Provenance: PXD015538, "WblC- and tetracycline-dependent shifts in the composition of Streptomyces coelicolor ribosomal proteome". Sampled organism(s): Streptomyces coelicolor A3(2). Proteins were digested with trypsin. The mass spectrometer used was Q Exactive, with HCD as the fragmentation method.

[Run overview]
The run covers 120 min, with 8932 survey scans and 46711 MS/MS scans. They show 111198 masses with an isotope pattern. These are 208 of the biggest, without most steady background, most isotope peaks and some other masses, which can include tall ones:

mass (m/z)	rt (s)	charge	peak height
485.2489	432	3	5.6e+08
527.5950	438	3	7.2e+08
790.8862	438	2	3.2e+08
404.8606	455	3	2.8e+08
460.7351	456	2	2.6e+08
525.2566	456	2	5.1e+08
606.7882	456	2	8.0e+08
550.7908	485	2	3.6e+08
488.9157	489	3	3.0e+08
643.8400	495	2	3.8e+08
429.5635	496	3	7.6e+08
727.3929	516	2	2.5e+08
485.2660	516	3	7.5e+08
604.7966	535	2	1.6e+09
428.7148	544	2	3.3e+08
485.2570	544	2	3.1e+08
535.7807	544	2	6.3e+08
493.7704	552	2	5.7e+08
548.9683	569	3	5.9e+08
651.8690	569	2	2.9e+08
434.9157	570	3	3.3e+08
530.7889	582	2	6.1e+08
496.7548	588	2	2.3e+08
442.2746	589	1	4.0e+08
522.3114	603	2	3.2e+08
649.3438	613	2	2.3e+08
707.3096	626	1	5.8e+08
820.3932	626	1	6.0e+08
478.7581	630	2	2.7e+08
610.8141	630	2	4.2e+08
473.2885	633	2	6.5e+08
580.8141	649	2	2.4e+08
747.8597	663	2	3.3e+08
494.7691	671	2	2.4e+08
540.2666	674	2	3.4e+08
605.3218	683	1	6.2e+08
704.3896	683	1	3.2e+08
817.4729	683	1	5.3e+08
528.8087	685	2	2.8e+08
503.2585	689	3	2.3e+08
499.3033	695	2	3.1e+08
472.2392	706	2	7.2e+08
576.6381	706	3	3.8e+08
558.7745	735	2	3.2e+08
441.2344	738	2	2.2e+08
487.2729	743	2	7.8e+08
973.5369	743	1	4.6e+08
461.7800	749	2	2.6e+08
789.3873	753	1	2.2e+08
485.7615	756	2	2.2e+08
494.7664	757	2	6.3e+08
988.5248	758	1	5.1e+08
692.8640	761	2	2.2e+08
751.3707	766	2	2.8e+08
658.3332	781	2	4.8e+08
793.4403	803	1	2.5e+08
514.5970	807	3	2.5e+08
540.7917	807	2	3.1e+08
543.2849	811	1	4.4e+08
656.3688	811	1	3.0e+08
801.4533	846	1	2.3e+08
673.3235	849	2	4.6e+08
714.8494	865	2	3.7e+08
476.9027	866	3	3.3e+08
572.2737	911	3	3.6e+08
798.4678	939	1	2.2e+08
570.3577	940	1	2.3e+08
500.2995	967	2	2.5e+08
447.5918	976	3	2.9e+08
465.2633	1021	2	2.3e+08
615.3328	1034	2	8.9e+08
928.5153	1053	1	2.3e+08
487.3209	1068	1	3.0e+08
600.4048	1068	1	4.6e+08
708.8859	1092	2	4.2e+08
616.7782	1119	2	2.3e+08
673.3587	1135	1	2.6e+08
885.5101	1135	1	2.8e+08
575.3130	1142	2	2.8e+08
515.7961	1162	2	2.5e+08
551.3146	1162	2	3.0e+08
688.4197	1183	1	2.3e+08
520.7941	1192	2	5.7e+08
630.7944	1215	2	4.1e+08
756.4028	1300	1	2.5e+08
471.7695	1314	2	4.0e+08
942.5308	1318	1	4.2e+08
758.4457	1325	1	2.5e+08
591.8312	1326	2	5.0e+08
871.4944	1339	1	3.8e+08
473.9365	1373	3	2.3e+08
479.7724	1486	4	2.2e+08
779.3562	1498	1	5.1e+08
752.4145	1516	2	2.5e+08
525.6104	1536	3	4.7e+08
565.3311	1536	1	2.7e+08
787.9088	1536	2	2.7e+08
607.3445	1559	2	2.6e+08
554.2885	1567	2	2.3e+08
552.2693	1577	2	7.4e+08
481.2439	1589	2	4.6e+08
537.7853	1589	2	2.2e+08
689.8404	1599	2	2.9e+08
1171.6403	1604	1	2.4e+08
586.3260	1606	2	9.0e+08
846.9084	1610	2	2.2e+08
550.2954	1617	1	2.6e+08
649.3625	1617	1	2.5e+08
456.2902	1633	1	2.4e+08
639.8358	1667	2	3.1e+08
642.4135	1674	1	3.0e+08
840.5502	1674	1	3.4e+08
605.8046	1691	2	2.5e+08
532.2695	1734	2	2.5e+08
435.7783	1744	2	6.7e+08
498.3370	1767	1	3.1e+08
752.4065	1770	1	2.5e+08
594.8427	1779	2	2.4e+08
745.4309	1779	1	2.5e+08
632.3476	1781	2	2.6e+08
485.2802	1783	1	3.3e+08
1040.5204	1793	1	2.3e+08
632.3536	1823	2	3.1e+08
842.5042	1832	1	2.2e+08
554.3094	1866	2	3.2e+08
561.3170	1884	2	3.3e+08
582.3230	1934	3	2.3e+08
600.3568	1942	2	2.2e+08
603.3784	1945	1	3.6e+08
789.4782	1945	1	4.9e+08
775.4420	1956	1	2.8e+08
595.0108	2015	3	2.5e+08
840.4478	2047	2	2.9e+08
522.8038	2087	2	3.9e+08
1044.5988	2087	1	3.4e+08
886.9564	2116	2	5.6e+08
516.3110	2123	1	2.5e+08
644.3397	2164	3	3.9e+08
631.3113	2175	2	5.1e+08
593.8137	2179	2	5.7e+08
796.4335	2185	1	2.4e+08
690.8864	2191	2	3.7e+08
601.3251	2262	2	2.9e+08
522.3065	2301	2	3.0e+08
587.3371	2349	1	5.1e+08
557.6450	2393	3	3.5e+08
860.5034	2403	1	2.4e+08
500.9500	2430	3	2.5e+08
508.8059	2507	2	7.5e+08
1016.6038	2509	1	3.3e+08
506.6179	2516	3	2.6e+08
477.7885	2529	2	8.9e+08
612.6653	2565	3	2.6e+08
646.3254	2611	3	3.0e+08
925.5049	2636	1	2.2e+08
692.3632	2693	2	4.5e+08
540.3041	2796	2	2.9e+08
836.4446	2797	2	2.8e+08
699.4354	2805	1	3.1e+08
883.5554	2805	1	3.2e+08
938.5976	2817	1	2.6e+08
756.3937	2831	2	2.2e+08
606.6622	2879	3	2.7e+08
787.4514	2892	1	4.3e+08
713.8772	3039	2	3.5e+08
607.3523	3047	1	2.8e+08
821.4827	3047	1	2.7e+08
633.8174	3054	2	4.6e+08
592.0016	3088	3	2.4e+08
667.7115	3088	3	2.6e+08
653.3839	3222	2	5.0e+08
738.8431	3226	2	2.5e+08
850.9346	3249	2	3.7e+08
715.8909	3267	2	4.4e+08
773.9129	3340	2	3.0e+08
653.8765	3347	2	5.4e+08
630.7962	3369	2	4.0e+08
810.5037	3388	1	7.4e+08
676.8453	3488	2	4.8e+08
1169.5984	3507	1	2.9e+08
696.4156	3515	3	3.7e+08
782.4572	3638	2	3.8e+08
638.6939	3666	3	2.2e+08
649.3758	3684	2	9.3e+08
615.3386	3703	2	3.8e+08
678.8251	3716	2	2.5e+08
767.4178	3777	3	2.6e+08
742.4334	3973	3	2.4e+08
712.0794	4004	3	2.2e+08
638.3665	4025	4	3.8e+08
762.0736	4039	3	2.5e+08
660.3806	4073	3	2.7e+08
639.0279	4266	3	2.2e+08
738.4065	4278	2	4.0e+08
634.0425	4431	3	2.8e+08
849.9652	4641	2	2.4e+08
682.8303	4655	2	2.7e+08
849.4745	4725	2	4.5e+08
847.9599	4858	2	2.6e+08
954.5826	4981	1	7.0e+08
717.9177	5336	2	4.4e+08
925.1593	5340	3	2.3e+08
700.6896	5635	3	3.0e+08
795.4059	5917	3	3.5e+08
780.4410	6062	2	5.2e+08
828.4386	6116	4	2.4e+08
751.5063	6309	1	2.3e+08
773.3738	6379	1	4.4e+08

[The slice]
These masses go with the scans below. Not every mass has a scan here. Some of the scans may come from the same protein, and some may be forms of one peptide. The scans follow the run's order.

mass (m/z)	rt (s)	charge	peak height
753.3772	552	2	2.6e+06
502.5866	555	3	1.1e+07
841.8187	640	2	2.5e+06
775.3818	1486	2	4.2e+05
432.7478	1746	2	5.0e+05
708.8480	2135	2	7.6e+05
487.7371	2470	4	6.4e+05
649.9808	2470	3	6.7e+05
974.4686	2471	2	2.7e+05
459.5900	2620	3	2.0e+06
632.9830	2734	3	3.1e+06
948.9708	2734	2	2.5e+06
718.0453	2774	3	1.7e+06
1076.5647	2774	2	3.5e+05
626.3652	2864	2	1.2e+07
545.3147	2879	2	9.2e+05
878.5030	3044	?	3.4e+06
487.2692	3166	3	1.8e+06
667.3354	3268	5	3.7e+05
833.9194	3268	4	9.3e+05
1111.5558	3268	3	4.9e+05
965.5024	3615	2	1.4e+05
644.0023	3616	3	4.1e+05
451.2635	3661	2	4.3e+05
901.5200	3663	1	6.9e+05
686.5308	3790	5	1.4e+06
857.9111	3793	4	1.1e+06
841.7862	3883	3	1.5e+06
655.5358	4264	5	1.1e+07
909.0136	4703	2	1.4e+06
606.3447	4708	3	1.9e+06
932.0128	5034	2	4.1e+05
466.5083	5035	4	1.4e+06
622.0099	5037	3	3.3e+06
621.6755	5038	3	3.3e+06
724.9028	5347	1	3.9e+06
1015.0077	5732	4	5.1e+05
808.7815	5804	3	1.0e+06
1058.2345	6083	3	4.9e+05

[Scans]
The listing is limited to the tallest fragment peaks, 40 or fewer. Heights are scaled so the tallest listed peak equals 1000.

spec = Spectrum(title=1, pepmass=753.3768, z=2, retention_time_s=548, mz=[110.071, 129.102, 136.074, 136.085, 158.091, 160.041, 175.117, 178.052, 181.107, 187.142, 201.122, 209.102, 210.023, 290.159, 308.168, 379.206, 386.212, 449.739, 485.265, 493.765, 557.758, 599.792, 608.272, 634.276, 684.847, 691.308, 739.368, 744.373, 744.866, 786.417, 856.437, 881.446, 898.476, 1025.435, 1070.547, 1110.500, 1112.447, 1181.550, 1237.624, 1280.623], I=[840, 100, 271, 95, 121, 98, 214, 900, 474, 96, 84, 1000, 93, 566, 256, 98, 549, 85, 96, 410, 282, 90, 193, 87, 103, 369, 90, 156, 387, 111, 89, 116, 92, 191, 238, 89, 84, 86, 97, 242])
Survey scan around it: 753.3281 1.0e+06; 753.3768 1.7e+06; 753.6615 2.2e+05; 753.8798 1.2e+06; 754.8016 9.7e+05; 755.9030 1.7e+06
Peptide: HAVAGGDLNERPGGR, probability 99%
Identified fragments: 110.071 = Imm-H; 158.091 = y1-NH3; 175.117 = y1; 181.107 = a2; 209.102 = b2; 290.159 = b3-H2O; 308.168 = b3; 379.206 = b4; 386.212 = y4; 449.739 = y8 2+; 599.792 = y12 2+; 608.272 = b7; 684.847 = y14 2+; 744.373 = p-H2O 2+; 744.866 = p-NH3 2+; 881.446 = y8-NH3; 898.476 = y8; 1181.550 = y12-NH3; 1280.623 = y13-NH3

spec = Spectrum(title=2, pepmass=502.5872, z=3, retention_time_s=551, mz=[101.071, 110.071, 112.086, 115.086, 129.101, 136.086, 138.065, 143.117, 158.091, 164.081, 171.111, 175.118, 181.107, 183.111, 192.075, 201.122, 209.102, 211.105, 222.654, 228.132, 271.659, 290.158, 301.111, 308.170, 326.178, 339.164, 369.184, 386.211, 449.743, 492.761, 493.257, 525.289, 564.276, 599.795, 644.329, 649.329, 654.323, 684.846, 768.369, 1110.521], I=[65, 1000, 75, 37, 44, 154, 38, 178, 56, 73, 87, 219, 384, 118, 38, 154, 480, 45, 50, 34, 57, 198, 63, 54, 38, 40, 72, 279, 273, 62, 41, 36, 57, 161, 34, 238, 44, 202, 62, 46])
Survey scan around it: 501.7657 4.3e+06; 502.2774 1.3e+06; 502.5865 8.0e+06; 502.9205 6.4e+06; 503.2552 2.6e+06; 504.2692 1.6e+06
Same neutral mass as scan 1, in a different charge state and at about the same time. Shared peaks include that scan's b2, b3, y1, y4, y8 2+, y12 2+ and y14 2+.
Peptide: HAVAGGDLNERPGGR, probability 99%
Identified fragments: 110.071 = Imm-H; 112.086 = Imm-R-NH3; 143.117 = internal AV-CO; 158.091 = y1-NH3; 171.111 = internal AV; 175.118 = y1; 181.107 = a2; 209.102 = b2; 228.132 = internal LN; 271.659 = y5 2+; 290.158 = b3-H2O; 301.111 = internal AGGD; 308.170 = b3; 369.184 = y4-NH3; 386.211 = y4; 449.743 = y8 2+; 525.289 = y5-NH3; 564.276 = y11 2+; 599.795 = y12 2+; 649.329 = y13 2+; 654.323 = y6-NH3; 684.846 = y14 2+; 768.369 = y7-NH3; 1110.521 = y11-NH3

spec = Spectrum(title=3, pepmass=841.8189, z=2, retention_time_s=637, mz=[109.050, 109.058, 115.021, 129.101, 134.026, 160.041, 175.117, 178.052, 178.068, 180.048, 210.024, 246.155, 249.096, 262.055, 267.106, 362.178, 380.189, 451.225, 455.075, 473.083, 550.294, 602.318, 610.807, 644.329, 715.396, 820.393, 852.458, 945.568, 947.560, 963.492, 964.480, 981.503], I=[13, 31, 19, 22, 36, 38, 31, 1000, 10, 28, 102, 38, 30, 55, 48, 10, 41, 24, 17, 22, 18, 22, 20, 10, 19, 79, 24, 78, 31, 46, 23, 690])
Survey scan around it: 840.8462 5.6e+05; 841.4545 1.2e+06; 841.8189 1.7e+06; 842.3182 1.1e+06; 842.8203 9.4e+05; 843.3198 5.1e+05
Peptide: unknown

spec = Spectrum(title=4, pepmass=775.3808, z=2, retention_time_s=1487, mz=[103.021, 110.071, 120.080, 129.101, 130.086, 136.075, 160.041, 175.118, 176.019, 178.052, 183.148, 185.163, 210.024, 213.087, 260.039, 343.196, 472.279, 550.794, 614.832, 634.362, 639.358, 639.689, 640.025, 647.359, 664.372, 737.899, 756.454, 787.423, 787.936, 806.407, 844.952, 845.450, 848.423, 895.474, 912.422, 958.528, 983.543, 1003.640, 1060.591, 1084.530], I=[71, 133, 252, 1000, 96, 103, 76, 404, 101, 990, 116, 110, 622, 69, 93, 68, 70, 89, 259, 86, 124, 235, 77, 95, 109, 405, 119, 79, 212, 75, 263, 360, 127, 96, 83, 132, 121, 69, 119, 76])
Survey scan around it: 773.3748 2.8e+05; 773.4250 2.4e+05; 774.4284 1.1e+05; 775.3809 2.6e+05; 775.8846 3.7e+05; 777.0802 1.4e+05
Peptide: no peptide assigned

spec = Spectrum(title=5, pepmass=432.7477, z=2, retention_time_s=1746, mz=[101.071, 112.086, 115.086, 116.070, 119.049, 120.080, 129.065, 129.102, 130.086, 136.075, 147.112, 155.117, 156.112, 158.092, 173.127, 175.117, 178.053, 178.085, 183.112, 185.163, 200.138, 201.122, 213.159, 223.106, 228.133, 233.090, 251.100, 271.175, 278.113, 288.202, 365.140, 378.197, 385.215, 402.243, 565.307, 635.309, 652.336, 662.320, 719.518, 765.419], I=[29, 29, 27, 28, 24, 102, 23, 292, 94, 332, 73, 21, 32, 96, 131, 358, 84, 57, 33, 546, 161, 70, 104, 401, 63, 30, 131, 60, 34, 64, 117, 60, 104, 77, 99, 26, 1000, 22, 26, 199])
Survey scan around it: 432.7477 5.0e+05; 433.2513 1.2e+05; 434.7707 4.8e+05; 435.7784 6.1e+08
Peptide: VLSYNIR, probability 99%
Identified fragments: 112.086 = Imm-R-NH3; 136.075 = Imm-Y; 158.092 = y1-NH3; 173.127 = internal LS-CO; 175.117 = y1; 183.112 = internal LS-H2O; 185.163 = a2; 200.138 = internal NI-CO; 201.122 = internal LS; 213.159 = b2; 223.106 = internal SY-CO; 228.133 = internal NI; 233.090 = internal SY-H2O; 251.100 = internal SY; 271.175 = y2-NH3; 278.113 = internal YN; 288.202 = y2; 365.140 = internal SYN; 385.215 = y3-NH3; 402.243 = y3; 565.307 = y4; 635.309 = y5-NH3; 652.336 = y5; 765.419 = y6

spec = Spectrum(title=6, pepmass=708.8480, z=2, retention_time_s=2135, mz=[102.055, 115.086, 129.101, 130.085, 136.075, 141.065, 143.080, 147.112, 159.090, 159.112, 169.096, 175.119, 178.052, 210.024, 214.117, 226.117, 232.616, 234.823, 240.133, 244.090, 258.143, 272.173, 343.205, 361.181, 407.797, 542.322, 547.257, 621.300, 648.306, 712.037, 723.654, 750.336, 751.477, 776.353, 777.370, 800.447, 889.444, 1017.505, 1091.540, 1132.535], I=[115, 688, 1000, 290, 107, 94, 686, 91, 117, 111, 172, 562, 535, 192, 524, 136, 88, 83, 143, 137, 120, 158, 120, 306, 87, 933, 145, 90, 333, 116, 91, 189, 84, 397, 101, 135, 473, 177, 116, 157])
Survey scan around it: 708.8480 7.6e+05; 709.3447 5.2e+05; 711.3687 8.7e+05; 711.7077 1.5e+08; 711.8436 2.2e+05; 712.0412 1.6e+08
Peptide: AAAADQLQTWGER, probability 90%
Identified fragments: 102.055 = Imm-E; 115.086 = a2; 143.080 = b2; 159.090 = Imm-W; 175.119 = y1; 214.117 = b3; 244.090 = internal DQ; 361.181 = y3; 547.257 = y4; 648.306 = y5; 776.353 = y6; 889.444 = y7; 1017.505 = y8; 1132.535 = y9

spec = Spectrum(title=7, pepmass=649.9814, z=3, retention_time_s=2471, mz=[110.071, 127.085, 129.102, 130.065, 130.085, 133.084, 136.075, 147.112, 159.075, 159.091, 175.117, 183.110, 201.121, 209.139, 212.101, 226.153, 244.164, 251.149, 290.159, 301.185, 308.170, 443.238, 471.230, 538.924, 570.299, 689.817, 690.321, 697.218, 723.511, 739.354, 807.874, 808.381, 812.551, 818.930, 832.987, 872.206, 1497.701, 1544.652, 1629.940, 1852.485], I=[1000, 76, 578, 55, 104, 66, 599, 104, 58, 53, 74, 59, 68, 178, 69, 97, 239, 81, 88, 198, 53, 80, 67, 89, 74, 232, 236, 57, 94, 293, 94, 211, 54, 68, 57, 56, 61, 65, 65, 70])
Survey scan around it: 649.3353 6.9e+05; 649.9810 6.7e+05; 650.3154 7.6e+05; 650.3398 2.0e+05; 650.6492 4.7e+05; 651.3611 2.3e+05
Peptide: YGLHVAADRWEEGYGPK, probability 90%
Identified fragments: 110.071 = Imm-H; 129.102 = y1-H2O; 130.085 = y1-NH3; 136.075 = Imm-Y; 147.112 = y1; 159.091 = Imm-W; 226.153 = y2-H2O; 244.164 = y2; 251.149 = internal LH; 301.185 = y3; 308.170 = internal GLH; 443.238 = a4; 471.230 = b4; 538.924 = y14 3+; 570.299 = b5; 689.817 = y12 2+; 690.321 = y12 2+ iso1; 739.354 = y13 2+; 807.874 = y14 2+

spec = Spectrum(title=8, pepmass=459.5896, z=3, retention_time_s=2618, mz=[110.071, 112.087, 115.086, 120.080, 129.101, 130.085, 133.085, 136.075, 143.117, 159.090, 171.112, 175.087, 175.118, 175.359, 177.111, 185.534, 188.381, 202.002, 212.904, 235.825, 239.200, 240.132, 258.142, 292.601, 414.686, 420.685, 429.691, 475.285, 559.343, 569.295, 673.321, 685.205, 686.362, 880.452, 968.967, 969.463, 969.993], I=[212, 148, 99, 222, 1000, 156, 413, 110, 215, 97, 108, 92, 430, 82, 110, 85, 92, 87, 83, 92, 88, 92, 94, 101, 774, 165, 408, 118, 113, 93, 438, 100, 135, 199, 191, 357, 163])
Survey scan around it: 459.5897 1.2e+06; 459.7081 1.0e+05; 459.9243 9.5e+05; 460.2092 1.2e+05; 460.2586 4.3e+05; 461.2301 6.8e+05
Peptide: no reliable match

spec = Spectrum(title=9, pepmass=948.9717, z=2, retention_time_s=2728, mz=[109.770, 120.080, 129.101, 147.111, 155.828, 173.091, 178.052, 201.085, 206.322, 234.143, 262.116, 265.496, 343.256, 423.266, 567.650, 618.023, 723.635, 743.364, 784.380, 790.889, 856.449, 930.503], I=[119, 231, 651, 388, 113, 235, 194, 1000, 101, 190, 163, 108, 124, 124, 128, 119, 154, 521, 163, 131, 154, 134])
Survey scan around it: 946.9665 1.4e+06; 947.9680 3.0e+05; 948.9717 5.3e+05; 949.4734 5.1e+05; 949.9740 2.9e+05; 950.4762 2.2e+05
Peptide: EAVQDGNAQKITFNFSK, probability 90%
Identified fragments: 120.080 = Imm-F; 129.101 = y1-H2O; 147.111 = y1; 173.091 = a2; 201.085 = b2; 234.143 = y2; 262.116 = internal FN; 743.364 = y6; 790.889 = y14-NH3 2+; 856.449 = y7

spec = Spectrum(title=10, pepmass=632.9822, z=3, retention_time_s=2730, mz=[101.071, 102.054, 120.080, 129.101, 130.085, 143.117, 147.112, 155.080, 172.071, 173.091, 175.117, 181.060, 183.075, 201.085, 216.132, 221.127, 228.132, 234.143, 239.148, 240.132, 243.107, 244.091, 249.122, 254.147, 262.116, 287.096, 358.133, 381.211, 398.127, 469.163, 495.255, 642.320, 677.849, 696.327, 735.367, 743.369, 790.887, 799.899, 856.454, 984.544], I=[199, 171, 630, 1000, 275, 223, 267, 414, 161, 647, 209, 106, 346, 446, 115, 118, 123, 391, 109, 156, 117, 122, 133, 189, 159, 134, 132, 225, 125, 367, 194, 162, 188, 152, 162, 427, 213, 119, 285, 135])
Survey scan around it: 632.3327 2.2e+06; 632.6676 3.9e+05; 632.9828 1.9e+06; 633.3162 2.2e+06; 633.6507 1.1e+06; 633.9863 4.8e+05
The same neutral mass as scan 9, at another charge and at about the same time. Recurring here: that scan's b2, y1, y2, y6 and y7.
Peptide: EAVQDGNAQKITFNFSK, probability 99%
Identified fragments: 101.071 = Imm-Q; 102.054 = a1; 120.080 = Imm-F; 129.101 = y1-H2O; 130.085 = y1-NH3; 147.112 = y1; 172.071 = internal GN; 173.091 = a2; 183.075 = b2-H2O; 201.085 = b2; 216.132 = y2-H2O; 221.127 = internal TF-CO; 228.132 = internal VQ; 234.143 = y2; 243.107 = internal GNA; 244.091 = internal QD; 249.122 = internal TF; 262.116 = internal FN; 287.096 = internal DGN; 358.133 = internal DGNA; 381.211 = y3; 495.255 = y4; 642.320 = y5; 677.849 = y12 2+; 735.367 = y13 2+; 743.369 = y6; 790.887 = y14-NH3 2+; 856.454 = y7; 984.544 = y8

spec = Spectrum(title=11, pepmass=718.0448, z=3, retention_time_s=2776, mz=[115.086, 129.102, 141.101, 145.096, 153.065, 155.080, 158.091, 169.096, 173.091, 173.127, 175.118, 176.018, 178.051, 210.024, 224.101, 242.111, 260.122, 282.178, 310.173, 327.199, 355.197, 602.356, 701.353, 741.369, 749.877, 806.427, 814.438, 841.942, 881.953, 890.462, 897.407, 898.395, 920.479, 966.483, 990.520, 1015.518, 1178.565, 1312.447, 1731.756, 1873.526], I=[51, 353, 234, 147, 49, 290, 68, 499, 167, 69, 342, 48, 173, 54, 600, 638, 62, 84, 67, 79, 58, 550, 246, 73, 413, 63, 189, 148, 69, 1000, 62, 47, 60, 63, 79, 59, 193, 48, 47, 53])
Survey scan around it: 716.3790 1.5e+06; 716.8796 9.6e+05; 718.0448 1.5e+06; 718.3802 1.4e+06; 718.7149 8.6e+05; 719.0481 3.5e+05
Peptide: ATSLPALPNSRTEPDGSAVIR, probability 99%
Identified fragments: 141.101 = internal PA-CO; 145.096 = a2; 155.080 = b2-H2O; 158.091 = y1-NH3; 169.096 = internal PA; 173.091 = b2; 175.118 = y1; 242.111 = b3-H2O; 260.122 = b3; 282.178 = internal LPA; 355.197 = b4-H2O; 602.356 = y6; 701.353 = y13 2+; 741.369 = y14-NH3 2+; 749.877 = y14 2+; 806.427 = y15 2+; 814.438 = y8; 841.942 = y16 2+; 881.953 = y17-NH3 2+; 890.462 = y17 2+; 990.520 = y19 2+

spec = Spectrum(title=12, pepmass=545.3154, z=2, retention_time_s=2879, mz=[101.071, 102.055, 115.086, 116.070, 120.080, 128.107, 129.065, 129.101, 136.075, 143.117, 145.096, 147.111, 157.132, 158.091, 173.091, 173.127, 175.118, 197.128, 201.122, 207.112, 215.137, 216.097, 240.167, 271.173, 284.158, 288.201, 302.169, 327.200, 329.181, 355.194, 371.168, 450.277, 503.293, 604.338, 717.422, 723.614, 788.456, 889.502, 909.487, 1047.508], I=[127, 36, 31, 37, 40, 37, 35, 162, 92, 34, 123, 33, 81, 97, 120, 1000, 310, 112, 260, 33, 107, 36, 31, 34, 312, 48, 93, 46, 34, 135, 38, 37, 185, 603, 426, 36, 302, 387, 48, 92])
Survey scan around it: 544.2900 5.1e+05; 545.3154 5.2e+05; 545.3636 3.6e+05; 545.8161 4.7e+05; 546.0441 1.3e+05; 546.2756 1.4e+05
Peptide: SLTAITSQLR, probability 99%
Identified fragments: 101.071 = Imm-Q; 145.096 = internal TA-CO; 158.091 = y1-NH3; 173.091 = internal TA; 173.127 = a2; 175.118 = y1; 197.128 = internal LT-H2O; 201.122 = b2; 215.137 = internal LT; 216.097 = internal SQ; 271.173 = y2-NH3; 284.158 = b3-H2O; 288.201 = y2; 302.169 = b3; 329.181 = internal SQL; 355.194 = b4-H2O; 503.293 = y4; 604.338 = y5; 717.422 = y6; 788.456 = y7; 889.502 = y8

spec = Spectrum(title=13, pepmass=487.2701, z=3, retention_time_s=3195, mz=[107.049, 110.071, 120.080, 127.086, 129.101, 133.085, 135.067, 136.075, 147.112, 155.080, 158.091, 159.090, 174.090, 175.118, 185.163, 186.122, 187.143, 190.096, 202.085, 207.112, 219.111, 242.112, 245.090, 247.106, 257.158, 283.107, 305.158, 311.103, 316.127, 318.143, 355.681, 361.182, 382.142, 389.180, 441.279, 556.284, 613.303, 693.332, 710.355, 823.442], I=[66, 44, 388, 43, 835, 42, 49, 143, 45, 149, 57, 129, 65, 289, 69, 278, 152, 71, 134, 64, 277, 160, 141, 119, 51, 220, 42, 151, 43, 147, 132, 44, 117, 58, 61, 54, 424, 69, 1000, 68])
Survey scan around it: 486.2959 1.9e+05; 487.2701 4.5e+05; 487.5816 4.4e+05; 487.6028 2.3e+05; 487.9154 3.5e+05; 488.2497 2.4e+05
Peptide: unidentified

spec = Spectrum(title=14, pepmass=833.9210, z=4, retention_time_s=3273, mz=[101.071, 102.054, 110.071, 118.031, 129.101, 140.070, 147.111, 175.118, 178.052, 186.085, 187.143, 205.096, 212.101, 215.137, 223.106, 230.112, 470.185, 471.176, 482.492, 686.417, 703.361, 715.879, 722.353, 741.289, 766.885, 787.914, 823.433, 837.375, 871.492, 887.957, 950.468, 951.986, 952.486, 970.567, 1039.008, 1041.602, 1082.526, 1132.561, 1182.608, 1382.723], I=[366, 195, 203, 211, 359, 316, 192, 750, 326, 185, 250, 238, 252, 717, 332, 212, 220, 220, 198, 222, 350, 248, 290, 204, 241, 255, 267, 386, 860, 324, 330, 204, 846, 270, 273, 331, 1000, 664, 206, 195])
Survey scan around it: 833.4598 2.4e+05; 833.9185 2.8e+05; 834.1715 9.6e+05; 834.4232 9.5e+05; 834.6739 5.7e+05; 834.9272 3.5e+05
Peptide: QTEELNKQVVSSSEQLQSC(+57.02)QTEIIELRR, probability 90%
Identified fragments: 101.071 = a1; 102.054 = Imm-E; 175.118 = y1; 212.101 = b2-H2O; 230.112 = b2; 470.185 = b4-H2O; 471.176 = b4-NH3; 686.417 = y5; 766.885 = y12 2+; 823.433 = y13 2+; 951.986 = y15 2+; 1039.008 = y17 2+; 1082.526 = y18 2+

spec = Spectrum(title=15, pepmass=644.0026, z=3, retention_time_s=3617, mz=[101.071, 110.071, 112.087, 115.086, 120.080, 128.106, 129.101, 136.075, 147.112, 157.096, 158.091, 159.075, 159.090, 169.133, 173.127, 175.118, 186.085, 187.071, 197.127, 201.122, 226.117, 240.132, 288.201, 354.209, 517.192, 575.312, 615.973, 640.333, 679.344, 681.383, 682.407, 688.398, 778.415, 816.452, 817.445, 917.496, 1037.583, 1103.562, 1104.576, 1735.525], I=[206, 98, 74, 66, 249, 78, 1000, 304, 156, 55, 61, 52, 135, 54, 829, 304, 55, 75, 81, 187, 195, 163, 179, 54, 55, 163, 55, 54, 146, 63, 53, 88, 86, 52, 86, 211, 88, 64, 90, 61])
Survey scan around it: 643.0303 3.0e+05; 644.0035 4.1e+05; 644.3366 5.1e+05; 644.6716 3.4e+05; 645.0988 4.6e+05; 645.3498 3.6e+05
Peptide: TVGESPQKWTQLASEIR, probability 90%
Identified fragments: 101.071 = Imm-Q; 112.087 = Imm-R-NH3; 158.091 = y1-NH3; 159.090 = Imm-W; 173.127 = a2; 175.118 = y1; 201.122 = b2; 240.132 = b3-H2O; 288.201 = y2; 354.209 = internal PQK; 575.312 = y5; 688.398 = y6; 816.452 = y7; 917.496 = y8

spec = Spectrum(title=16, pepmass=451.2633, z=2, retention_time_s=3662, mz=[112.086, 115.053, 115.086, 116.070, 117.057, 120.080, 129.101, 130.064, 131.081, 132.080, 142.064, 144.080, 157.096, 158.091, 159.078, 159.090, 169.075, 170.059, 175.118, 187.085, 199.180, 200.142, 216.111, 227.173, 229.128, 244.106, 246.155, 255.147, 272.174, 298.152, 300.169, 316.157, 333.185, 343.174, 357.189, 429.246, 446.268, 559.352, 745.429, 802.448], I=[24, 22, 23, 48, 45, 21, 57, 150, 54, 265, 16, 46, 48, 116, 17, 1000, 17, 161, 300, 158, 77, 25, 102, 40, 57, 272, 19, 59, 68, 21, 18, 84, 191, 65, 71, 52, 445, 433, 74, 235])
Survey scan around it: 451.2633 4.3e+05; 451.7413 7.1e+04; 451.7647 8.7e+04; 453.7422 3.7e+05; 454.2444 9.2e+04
Peptide: VGWLISAR, probability 99%
Identified fragments: 112.086 = Imm-R-NH3; 129.101 = a2; 157.096 = b2; 158.091 = y1-NH3; 159.090 = Imm-W; 175.118 = y1; 199.180 = internal LI-CO; 216.111 = internal GW-CO; 227.173 = internal LI; 229.128 = y2-NH3; 244.106 = internal GW; 246.155 = y2; 272.174 = internal WL-CO; 300.169 = internal WL; 316.157 = y3-NH3; 333.185 = y3; 343.174 = b3; 357.189 = internal GWL; 429.246 = y4-NH3; 446.268 = y4; 559.352 = y5; 745.429 = y6; 802.448 = y7

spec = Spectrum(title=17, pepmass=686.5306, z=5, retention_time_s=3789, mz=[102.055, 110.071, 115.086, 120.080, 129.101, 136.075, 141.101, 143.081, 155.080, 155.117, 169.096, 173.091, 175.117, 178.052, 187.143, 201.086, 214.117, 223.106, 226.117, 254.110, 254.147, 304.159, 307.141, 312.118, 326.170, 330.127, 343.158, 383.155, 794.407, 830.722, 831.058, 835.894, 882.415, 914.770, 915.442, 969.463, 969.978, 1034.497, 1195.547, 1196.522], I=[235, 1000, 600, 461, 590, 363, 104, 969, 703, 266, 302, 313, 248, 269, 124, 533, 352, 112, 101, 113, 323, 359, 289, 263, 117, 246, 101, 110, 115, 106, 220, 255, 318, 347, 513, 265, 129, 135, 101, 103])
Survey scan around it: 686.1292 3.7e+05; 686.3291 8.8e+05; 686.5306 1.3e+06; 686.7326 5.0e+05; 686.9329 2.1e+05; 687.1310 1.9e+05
Peptide: AAAEEAAAPGVVGEHEGLVSEGDRVVTHYFAC(+57.02)K with an M+2 precursor, probability 90%
Identified fragments: 102.055 = Imm-E; 110.071 = Imm-H; 115.086 = a2; 120.080 = Imm-F; 129.101 = y1-H2O; 136.075 = Imm-Y; 141.101 = internal AP-CO; 143.081 = b2; 155.080 = internal PG; 169.096 = internal AP; 173.091 = internal AE-CO; 201.086 = internal AE; 214.117 = b3; 226.117 = internal APG; 254.147 = internal PGV; 307.141 = y2; 312.118 = internal AEE-H2O; 330.127 = internal AEE; 343.158 = b4; 882.415 = y24 3+; 914.770 = y25 3+; 969.463 = y17 2+; 1195.547 = y21 2+

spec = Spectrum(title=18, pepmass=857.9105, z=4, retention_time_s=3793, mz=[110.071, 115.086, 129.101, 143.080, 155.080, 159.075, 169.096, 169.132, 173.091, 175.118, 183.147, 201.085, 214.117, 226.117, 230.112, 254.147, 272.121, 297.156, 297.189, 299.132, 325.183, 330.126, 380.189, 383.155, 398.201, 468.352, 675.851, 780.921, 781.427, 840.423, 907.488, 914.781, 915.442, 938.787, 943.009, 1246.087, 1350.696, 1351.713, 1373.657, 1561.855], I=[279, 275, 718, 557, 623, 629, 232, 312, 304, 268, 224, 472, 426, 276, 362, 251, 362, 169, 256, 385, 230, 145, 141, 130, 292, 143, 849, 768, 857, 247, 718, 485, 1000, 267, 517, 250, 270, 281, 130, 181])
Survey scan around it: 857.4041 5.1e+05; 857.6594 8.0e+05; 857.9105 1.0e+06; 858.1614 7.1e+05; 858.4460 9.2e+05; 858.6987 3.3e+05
Peptide: not identified

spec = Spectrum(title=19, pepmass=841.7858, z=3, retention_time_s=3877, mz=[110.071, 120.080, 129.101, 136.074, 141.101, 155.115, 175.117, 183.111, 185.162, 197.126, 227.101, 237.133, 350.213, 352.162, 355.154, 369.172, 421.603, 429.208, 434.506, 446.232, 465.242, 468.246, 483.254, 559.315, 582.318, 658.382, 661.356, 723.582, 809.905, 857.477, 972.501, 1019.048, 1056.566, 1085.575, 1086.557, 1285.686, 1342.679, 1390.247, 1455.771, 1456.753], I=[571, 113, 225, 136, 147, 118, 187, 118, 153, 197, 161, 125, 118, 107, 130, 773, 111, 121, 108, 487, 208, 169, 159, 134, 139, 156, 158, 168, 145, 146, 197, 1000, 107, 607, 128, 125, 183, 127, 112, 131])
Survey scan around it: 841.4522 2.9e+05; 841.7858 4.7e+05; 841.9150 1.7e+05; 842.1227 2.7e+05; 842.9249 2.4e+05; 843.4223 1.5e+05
Peptide: GDLTVPAGGSLVLGGKDNAAAVLPSSR with an M+1 precursor, probability 90%
Identified fragments: 175.117 = y1; 369.172 = b4-H2O; 429.208 = y4-NH3; 446.232 = y4; 483.254 = internal PAGGSL; 559.315 = y5; 658.382 = y6; 1019.048 = y22 2+; 1455.771 = y15

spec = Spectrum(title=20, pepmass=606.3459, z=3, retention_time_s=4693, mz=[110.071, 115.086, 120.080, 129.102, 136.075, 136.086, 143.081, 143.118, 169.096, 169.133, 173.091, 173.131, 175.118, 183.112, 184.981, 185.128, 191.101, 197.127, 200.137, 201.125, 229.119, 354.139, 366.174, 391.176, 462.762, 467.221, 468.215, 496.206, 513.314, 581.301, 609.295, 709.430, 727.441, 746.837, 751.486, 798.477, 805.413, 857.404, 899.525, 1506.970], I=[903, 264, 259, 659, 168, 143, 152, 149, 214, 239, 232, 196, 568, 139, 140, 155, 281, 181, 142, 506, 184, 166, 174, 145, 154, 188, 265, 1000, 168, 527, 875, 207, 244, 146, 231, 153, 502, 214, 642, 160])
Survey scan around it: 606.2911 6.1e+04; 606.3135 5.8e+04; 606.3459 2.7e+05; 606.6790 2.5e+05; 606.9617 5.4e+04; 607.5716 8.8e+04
Peptide: AATDHLPVLTALRVPATA, probability 90%
Identified fragments: 110.071 = Imm-H; 115.086 = a2; 143.081 = b2; 169.096 = internal PA; 169.133 = internal PV-CO; 173.091 = y2-H2O; 185.128 = internal AL; 191.101 = y2; 197.127 = internal PV; 354.139 = internal TDH; 366.174 = internal DHL; 467.221 = internal TDHL; 581.301 = a6; 609.295 = b6; 709.430 = y7-H2O; 727.441 = y7; 798.477 = y8; 805.413 = b8; 899.525 = y9

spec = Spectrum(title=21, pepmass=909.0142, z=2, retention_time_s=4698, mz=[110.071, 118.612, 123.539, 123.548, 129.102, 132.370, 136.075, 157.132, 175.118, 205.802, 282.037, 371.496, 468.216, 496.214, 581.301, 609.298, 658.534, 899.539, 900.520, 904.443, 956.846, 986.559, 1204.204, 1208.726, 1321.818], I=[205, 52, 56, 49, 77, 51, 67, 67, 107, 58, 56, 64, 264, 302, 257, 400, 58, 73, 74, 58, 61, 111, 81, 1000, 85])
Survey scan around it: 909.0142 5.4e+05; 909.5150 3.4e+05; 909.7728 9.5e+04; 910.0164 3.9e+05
Peptide: AATDHLPVLTALRVPATA, probability 60%
Identified fragments: 110.071 = Imm-H; 468.216 = a5; 496.214 = b5; 581.301 = a6; 609.298 = b6; 1208.726 = y12; 1321.818 = y13

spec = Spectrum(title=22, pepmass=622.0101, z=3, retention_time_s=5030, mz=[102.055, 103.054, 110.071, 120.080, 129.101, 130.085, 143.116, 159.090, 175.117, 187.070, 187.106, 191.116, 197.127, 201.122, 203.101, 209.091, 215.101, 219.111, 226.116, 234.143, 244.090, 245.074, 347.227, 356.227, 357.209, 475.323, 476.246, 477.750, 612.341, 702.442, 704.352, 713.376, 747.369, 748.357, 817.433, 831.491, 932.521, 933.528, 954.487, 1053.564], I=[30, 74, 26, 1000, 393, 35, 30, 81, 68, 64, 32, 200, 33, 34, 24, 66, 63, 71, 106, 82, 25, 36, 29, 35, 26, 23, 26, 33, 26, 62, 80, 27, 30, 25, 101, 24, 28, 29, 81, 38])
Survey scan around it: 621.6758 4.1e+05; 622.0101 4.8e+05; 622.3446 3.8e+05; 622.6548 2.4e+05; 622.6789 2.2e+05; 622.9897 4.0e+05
Peptide: FADGLKDIATELNKLSK with an M+1 precursor, probability 90%
Identified fragments: 102.055 = Imm-E; 120.080 = Imm-F; 129.101 = y1-H2O; 130.085 = y1-NH3; 187.070 = internal AD; 191.116 = a2; 201.122 = internal LS; 219.111 = b2; 234.143 = y2; 244.090 = internal ADG; 347.227 = y3; 356.227 = internal LNK; 357.209 = internal LKD; 475.323 = y4; 702.442 = y6; 747.369 = b7; 831.491 = y7; 932.521 = y8; 933.528 = y8 iso1

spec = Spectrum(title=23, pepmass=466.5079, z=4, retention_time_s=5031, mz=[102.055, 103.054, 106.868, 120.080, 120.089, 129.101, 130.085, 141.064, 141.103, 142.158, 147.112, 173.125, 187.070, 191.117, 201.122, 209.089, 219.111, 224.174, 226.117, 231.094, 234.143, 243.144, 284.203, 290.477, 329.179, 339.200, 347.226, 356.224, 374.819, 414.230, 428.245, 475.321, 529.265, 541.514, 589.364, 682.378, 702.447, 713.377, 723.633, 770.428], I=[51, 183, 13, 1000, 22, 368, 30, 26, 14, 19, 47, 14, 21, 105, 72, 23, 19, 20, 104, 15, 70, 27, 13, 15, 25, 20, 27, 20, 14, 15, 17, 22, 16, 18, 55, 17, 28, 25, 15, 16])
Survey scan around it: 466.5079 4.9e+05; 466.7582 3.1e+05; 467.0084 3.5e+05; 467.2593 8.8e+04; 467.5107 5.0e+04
Peptide: FADGLKDIATELNKLSK, probability 90%
Identified fragments: 102.055 = Imm-E; 120.080 = Imm-F; 129.101 = y1-H2O; 130.085 = y1-NH3; 147.112 = y1; 173.125 = internal LS-CO; 187.070 = internal AD; 191.117 = a2; 201.122 = internal LS; 219.111 = b2; 231.094 = internal TE; 234.143 = y2; 243.144 = internal NK; 347.226 = y3; 356.224 = internal LNK; 414.230 = internal DGLK; 428.245 = internal KDIA; 475.321 = y4; 589.364 = y5; 702.447 = y6

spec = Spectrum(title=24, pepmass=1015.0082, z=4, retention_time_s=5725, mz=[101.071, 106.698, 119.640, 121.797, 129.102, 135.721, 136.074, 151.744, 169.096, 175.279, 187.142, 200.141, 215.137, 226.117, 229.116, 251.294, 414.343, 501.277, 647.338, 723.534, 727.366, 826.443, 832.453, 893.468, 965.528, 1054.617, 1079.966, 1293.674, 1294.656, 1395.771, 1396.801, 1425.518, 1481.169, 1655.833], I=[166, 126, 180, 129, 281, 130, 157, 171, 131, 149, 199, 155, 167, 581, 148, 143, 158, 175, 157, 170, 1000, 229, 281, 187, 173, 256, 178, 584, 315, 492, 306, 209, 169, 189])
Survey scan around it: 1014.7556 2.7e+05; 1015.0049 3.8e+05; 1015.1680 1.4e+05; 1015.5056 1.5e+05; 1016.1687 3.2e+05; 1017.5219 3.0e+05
Peptide: TIEEVDLPDGGTATVEEPPVVEELEIPQIEVPEPTAGR with an M+2 precursor, probability 60%
Identified fragments: 101.071 = Imm-Q; 187.142 = a2; 215.137 = b2; 501.277 = y5; 647.338 = y12 2+; 727.366 = y7; 826.443 = y8; 1293.674 = y12

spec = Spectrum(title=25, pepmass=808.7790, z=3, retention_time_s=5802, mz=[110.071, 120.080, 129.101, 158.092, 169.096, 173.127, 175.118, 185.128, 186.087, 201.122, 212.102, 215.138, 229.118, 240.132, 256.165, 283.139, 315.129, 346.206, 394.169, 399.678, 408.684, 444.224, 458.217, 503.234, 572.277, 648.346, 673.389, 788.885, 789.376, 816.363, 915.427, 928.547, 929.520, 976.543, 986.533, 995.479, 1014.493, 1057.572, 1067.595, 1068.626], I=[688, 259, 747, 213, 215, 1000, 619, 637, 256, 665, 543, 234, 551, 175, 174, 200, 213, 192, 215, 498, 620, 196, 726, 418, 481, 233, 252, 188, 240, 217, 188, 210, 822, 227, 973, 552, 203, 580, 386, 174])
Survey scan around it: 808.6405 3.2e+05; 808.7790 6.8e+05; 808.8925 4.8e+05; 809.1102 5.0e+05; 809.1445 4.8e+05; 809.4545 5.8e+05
Peptide: LAAAGDLVLLSGGGTAAGPALLC(+57.02)SLR, probability 90%
Identified fragments: 158.092 = y1-NH3; 175.118 = y1; 185.128 = b2; 256.165 = b3; 315.129 = internal AAGD; 648.346 = y5; 929.520 = y8; 986.533 = y9; 1057.572 = y10

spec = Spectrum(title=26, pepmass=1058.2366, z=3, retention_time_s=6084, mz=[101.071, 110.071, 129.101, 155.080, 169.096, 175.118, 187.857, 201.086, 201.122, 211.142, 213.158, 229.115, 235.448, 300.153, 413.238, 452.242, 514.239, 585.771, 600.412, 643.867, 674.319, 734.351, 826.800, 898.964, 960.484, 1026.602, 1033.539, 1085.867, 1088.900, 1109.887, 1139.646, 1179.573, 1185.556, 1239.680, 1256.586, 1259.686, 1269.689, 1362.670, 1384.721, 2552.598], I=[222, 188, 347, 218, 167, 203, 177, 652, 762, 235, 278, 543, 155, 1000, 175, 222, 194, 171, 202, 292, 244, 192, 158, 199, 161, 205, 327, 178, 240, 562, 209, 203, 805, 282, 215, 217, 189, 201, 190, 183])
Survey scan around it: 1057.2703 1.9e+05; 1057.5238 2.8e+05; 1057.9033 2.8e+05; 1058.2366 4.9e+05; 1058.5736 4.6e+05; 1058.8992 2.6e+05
Peptide: AKIVTVDEAVLLPGPDALLAPEWVPWSER with an M+1 precursor, probability 90%
Identified fragments: 175.118 = y1; 674.319 = y5; 960.484 = y17 2+; 1026.602 = b10; 1139.646 = b11; 1185.556 = y9; 1256.586 = y10

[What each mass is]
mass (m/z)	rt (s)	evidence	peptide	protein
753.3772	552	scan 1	HAVAGGDLNERPGGR	Endonuclease/exonuclease/phosphatase domain-containing protein (Q9S2L9)
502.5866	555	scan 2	HAVAGGDLNERPGGR	Endonuclease/exonuclease/phosphatase domain-containing protein (Q9S2L9)
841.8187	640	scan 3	no label	-
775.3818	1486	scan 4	no label	-
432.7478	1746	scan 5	VLSYNIR	Endonuclease/exonuclease/phosphatase domain-containing protein (Q9S2L9)
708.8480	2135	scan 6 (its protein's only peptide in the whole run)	AAAADQLQTWGER	ftsY (rests on one peptide)
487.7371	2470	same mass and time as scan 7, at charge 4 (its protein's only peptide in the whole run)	YGLHVAADRWEEGYGPK	DUF3027 domain-containing protein (Q9KXM7) (rests on one peptide)
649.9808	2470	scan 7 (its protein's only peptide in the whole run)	YGLHVAADRWEEGYGPK	DUF3027 domain-containing protein (Q9KXM7) (rests on one peptide)
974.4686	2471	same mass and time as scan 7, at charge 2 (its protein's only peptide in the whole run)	YGLHVAADRWEEGYGPK	DUF3027 domain-containing protein (Q9KXM7) (rests on one peptide)
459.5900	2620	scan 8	no label	-
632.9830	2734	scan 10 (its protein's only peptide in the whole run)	EAVQDGNAQKITFNFSK	Lipoprotein (Q9L0R0) (rests on one peptide)
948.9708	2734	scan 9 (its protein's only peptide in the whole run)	EAVQDGNAQKITFNFSK	Lipoprotein (Q9L0R0) (rests on one peptide)
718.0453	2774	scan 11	ATSLPALPNSRTEPDGSAVIR	Endonuclease/exonuclease/phosphatase domain-containing protein (Q9S2L9)
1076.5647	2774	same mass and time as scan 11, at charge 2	ATSLPALPNSRTEPDGSAVIR	Endonuclease/exonuclease/phosphatase domain-containing protein (Q9S2L9)
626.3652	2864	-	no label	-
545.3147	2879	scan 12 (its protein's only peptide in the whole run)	SLTAITSQLR	Membrane protein (Q8CK00) (rests on one peptide)
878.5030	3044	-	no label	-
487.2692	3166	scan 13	no label	-
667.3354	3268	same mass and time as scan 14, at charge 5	QTEELNKQVVSSSEQLQSC(+57.02)QTEIIELRR	-
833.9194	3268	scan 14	QTEELNKQVVSSSEQLQSC(+57.02)QTEIIELRR	-
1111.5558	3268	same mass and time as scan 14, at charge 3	QTEELNKQVVSSSEQLQSC(+57.02)QTEIIELRR	-
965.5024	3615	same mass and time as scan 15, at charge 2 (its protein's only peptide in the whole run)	TVGESPQKWTQLASEIR	ahcY (rests on one peptide)
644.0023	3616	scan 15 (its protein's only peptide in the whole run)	TVGESPQKWTQLASEIR	ahcY (rests on one peptide)
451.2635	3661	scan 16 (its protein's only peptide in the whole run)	VGWLISAR	Integral membrane protein (Q9KYD7) (rests on one peptide)
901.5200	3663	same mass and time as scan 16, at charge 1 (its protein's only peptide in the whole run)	VGWLISAR	Integral membrane protein (Q9KYD7) (rests on one peptide)
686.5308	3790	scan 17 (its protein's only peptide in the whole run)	AAAEEAAAPGVVGEHEGLVSEGDRVVTHYFAC(+57.02)K with an M+2 precursor	DUF3027 domain-containing protein (Q9KXM7) (rests on one peptide)
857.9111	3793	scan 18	no label	-
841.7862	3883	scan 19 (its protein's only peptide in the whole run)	GDLTVPAGGSLVLGGKDNAAAVLPSSR with an M+1 precursor	Lipoprotein (Q9L0R0) (rests on one peptide)
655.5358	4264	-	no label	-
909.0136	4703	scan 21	AATDHLPVLTALRVPATA (uncertain)	Endonuclease/exonuclease/phosphatase domain-containing protein (Q9S2L9), if the peptide is right
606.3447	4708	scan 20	AATDHLPVLTALRVPATA	Endonuclease/exonuclease/phosphatase domain-containing protein (Q9S2L9)
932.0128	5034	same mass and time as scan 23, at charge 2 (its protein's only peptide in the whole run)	FADGLKDIATELNKLSK	Small secreted protein (Q9X912) (rests on one peptide)
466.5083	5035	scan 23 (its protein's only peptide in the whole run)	FADGLKDIATELNKLSK	Small secreted protein (Q9X912) (rests on one peptide)
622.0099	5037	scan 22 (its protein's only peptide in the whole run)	FADGLKDIATELNKLSK with an M+1 precursor	Small secreted protein (Q9X912) (rests on one peptide)
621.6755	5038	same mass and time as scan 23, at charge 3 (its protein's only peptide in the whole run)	FADGLKDIATELNKLSK	Small secreted protein (Q9X912) (rests on one peptide)
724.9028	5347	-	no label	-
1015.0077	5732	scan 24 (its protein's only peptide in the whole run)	TIEEVDLPDGGTATVEEPPVVEELEIPQIEVPEPTAGR with an M+2 precursor (uncertain)	ftsY, if the peptide is right (rests on one peptide)
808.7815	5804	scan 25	LAAAGDLVLLSGGGTAAGPALLC(+57.02)SLR	Endonuclease/exonuclease/phosphatase domain-containing protein (Q9S2L9)
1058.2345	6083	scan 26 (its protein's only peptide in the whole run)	AKIVTVDEAVLLPGPDALLAPEWVPWSER with an M+1 precursor	DUF3027 domain-containing protein (Q9KXM7) (rests on one peptide)

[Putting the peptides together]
- Scans 1, 2, 5, 11, 20 and 25: 5 peptides of Endonuclease/exonuclease/phosphatase domain-containing protein (SCO2125, Q9S2L9). These scans cover residues 2-29, 68-93, 159-173 and 236-253 of its 253 residues. Scan 21 may belong here too.
- Scans 7, 17 and 26: 3 peptides of DUF3027 domain-containing protein (SCO4330, Q9KXM7). These scans cover residues 24-56, 75-103 and 190-206 of its 308 residues.
- Scans 9, 10 and 19: 2 peptides of Lipoprotein (SCO4231, Q9L0R0). These scans cover residues 105-148 of its 241 residues.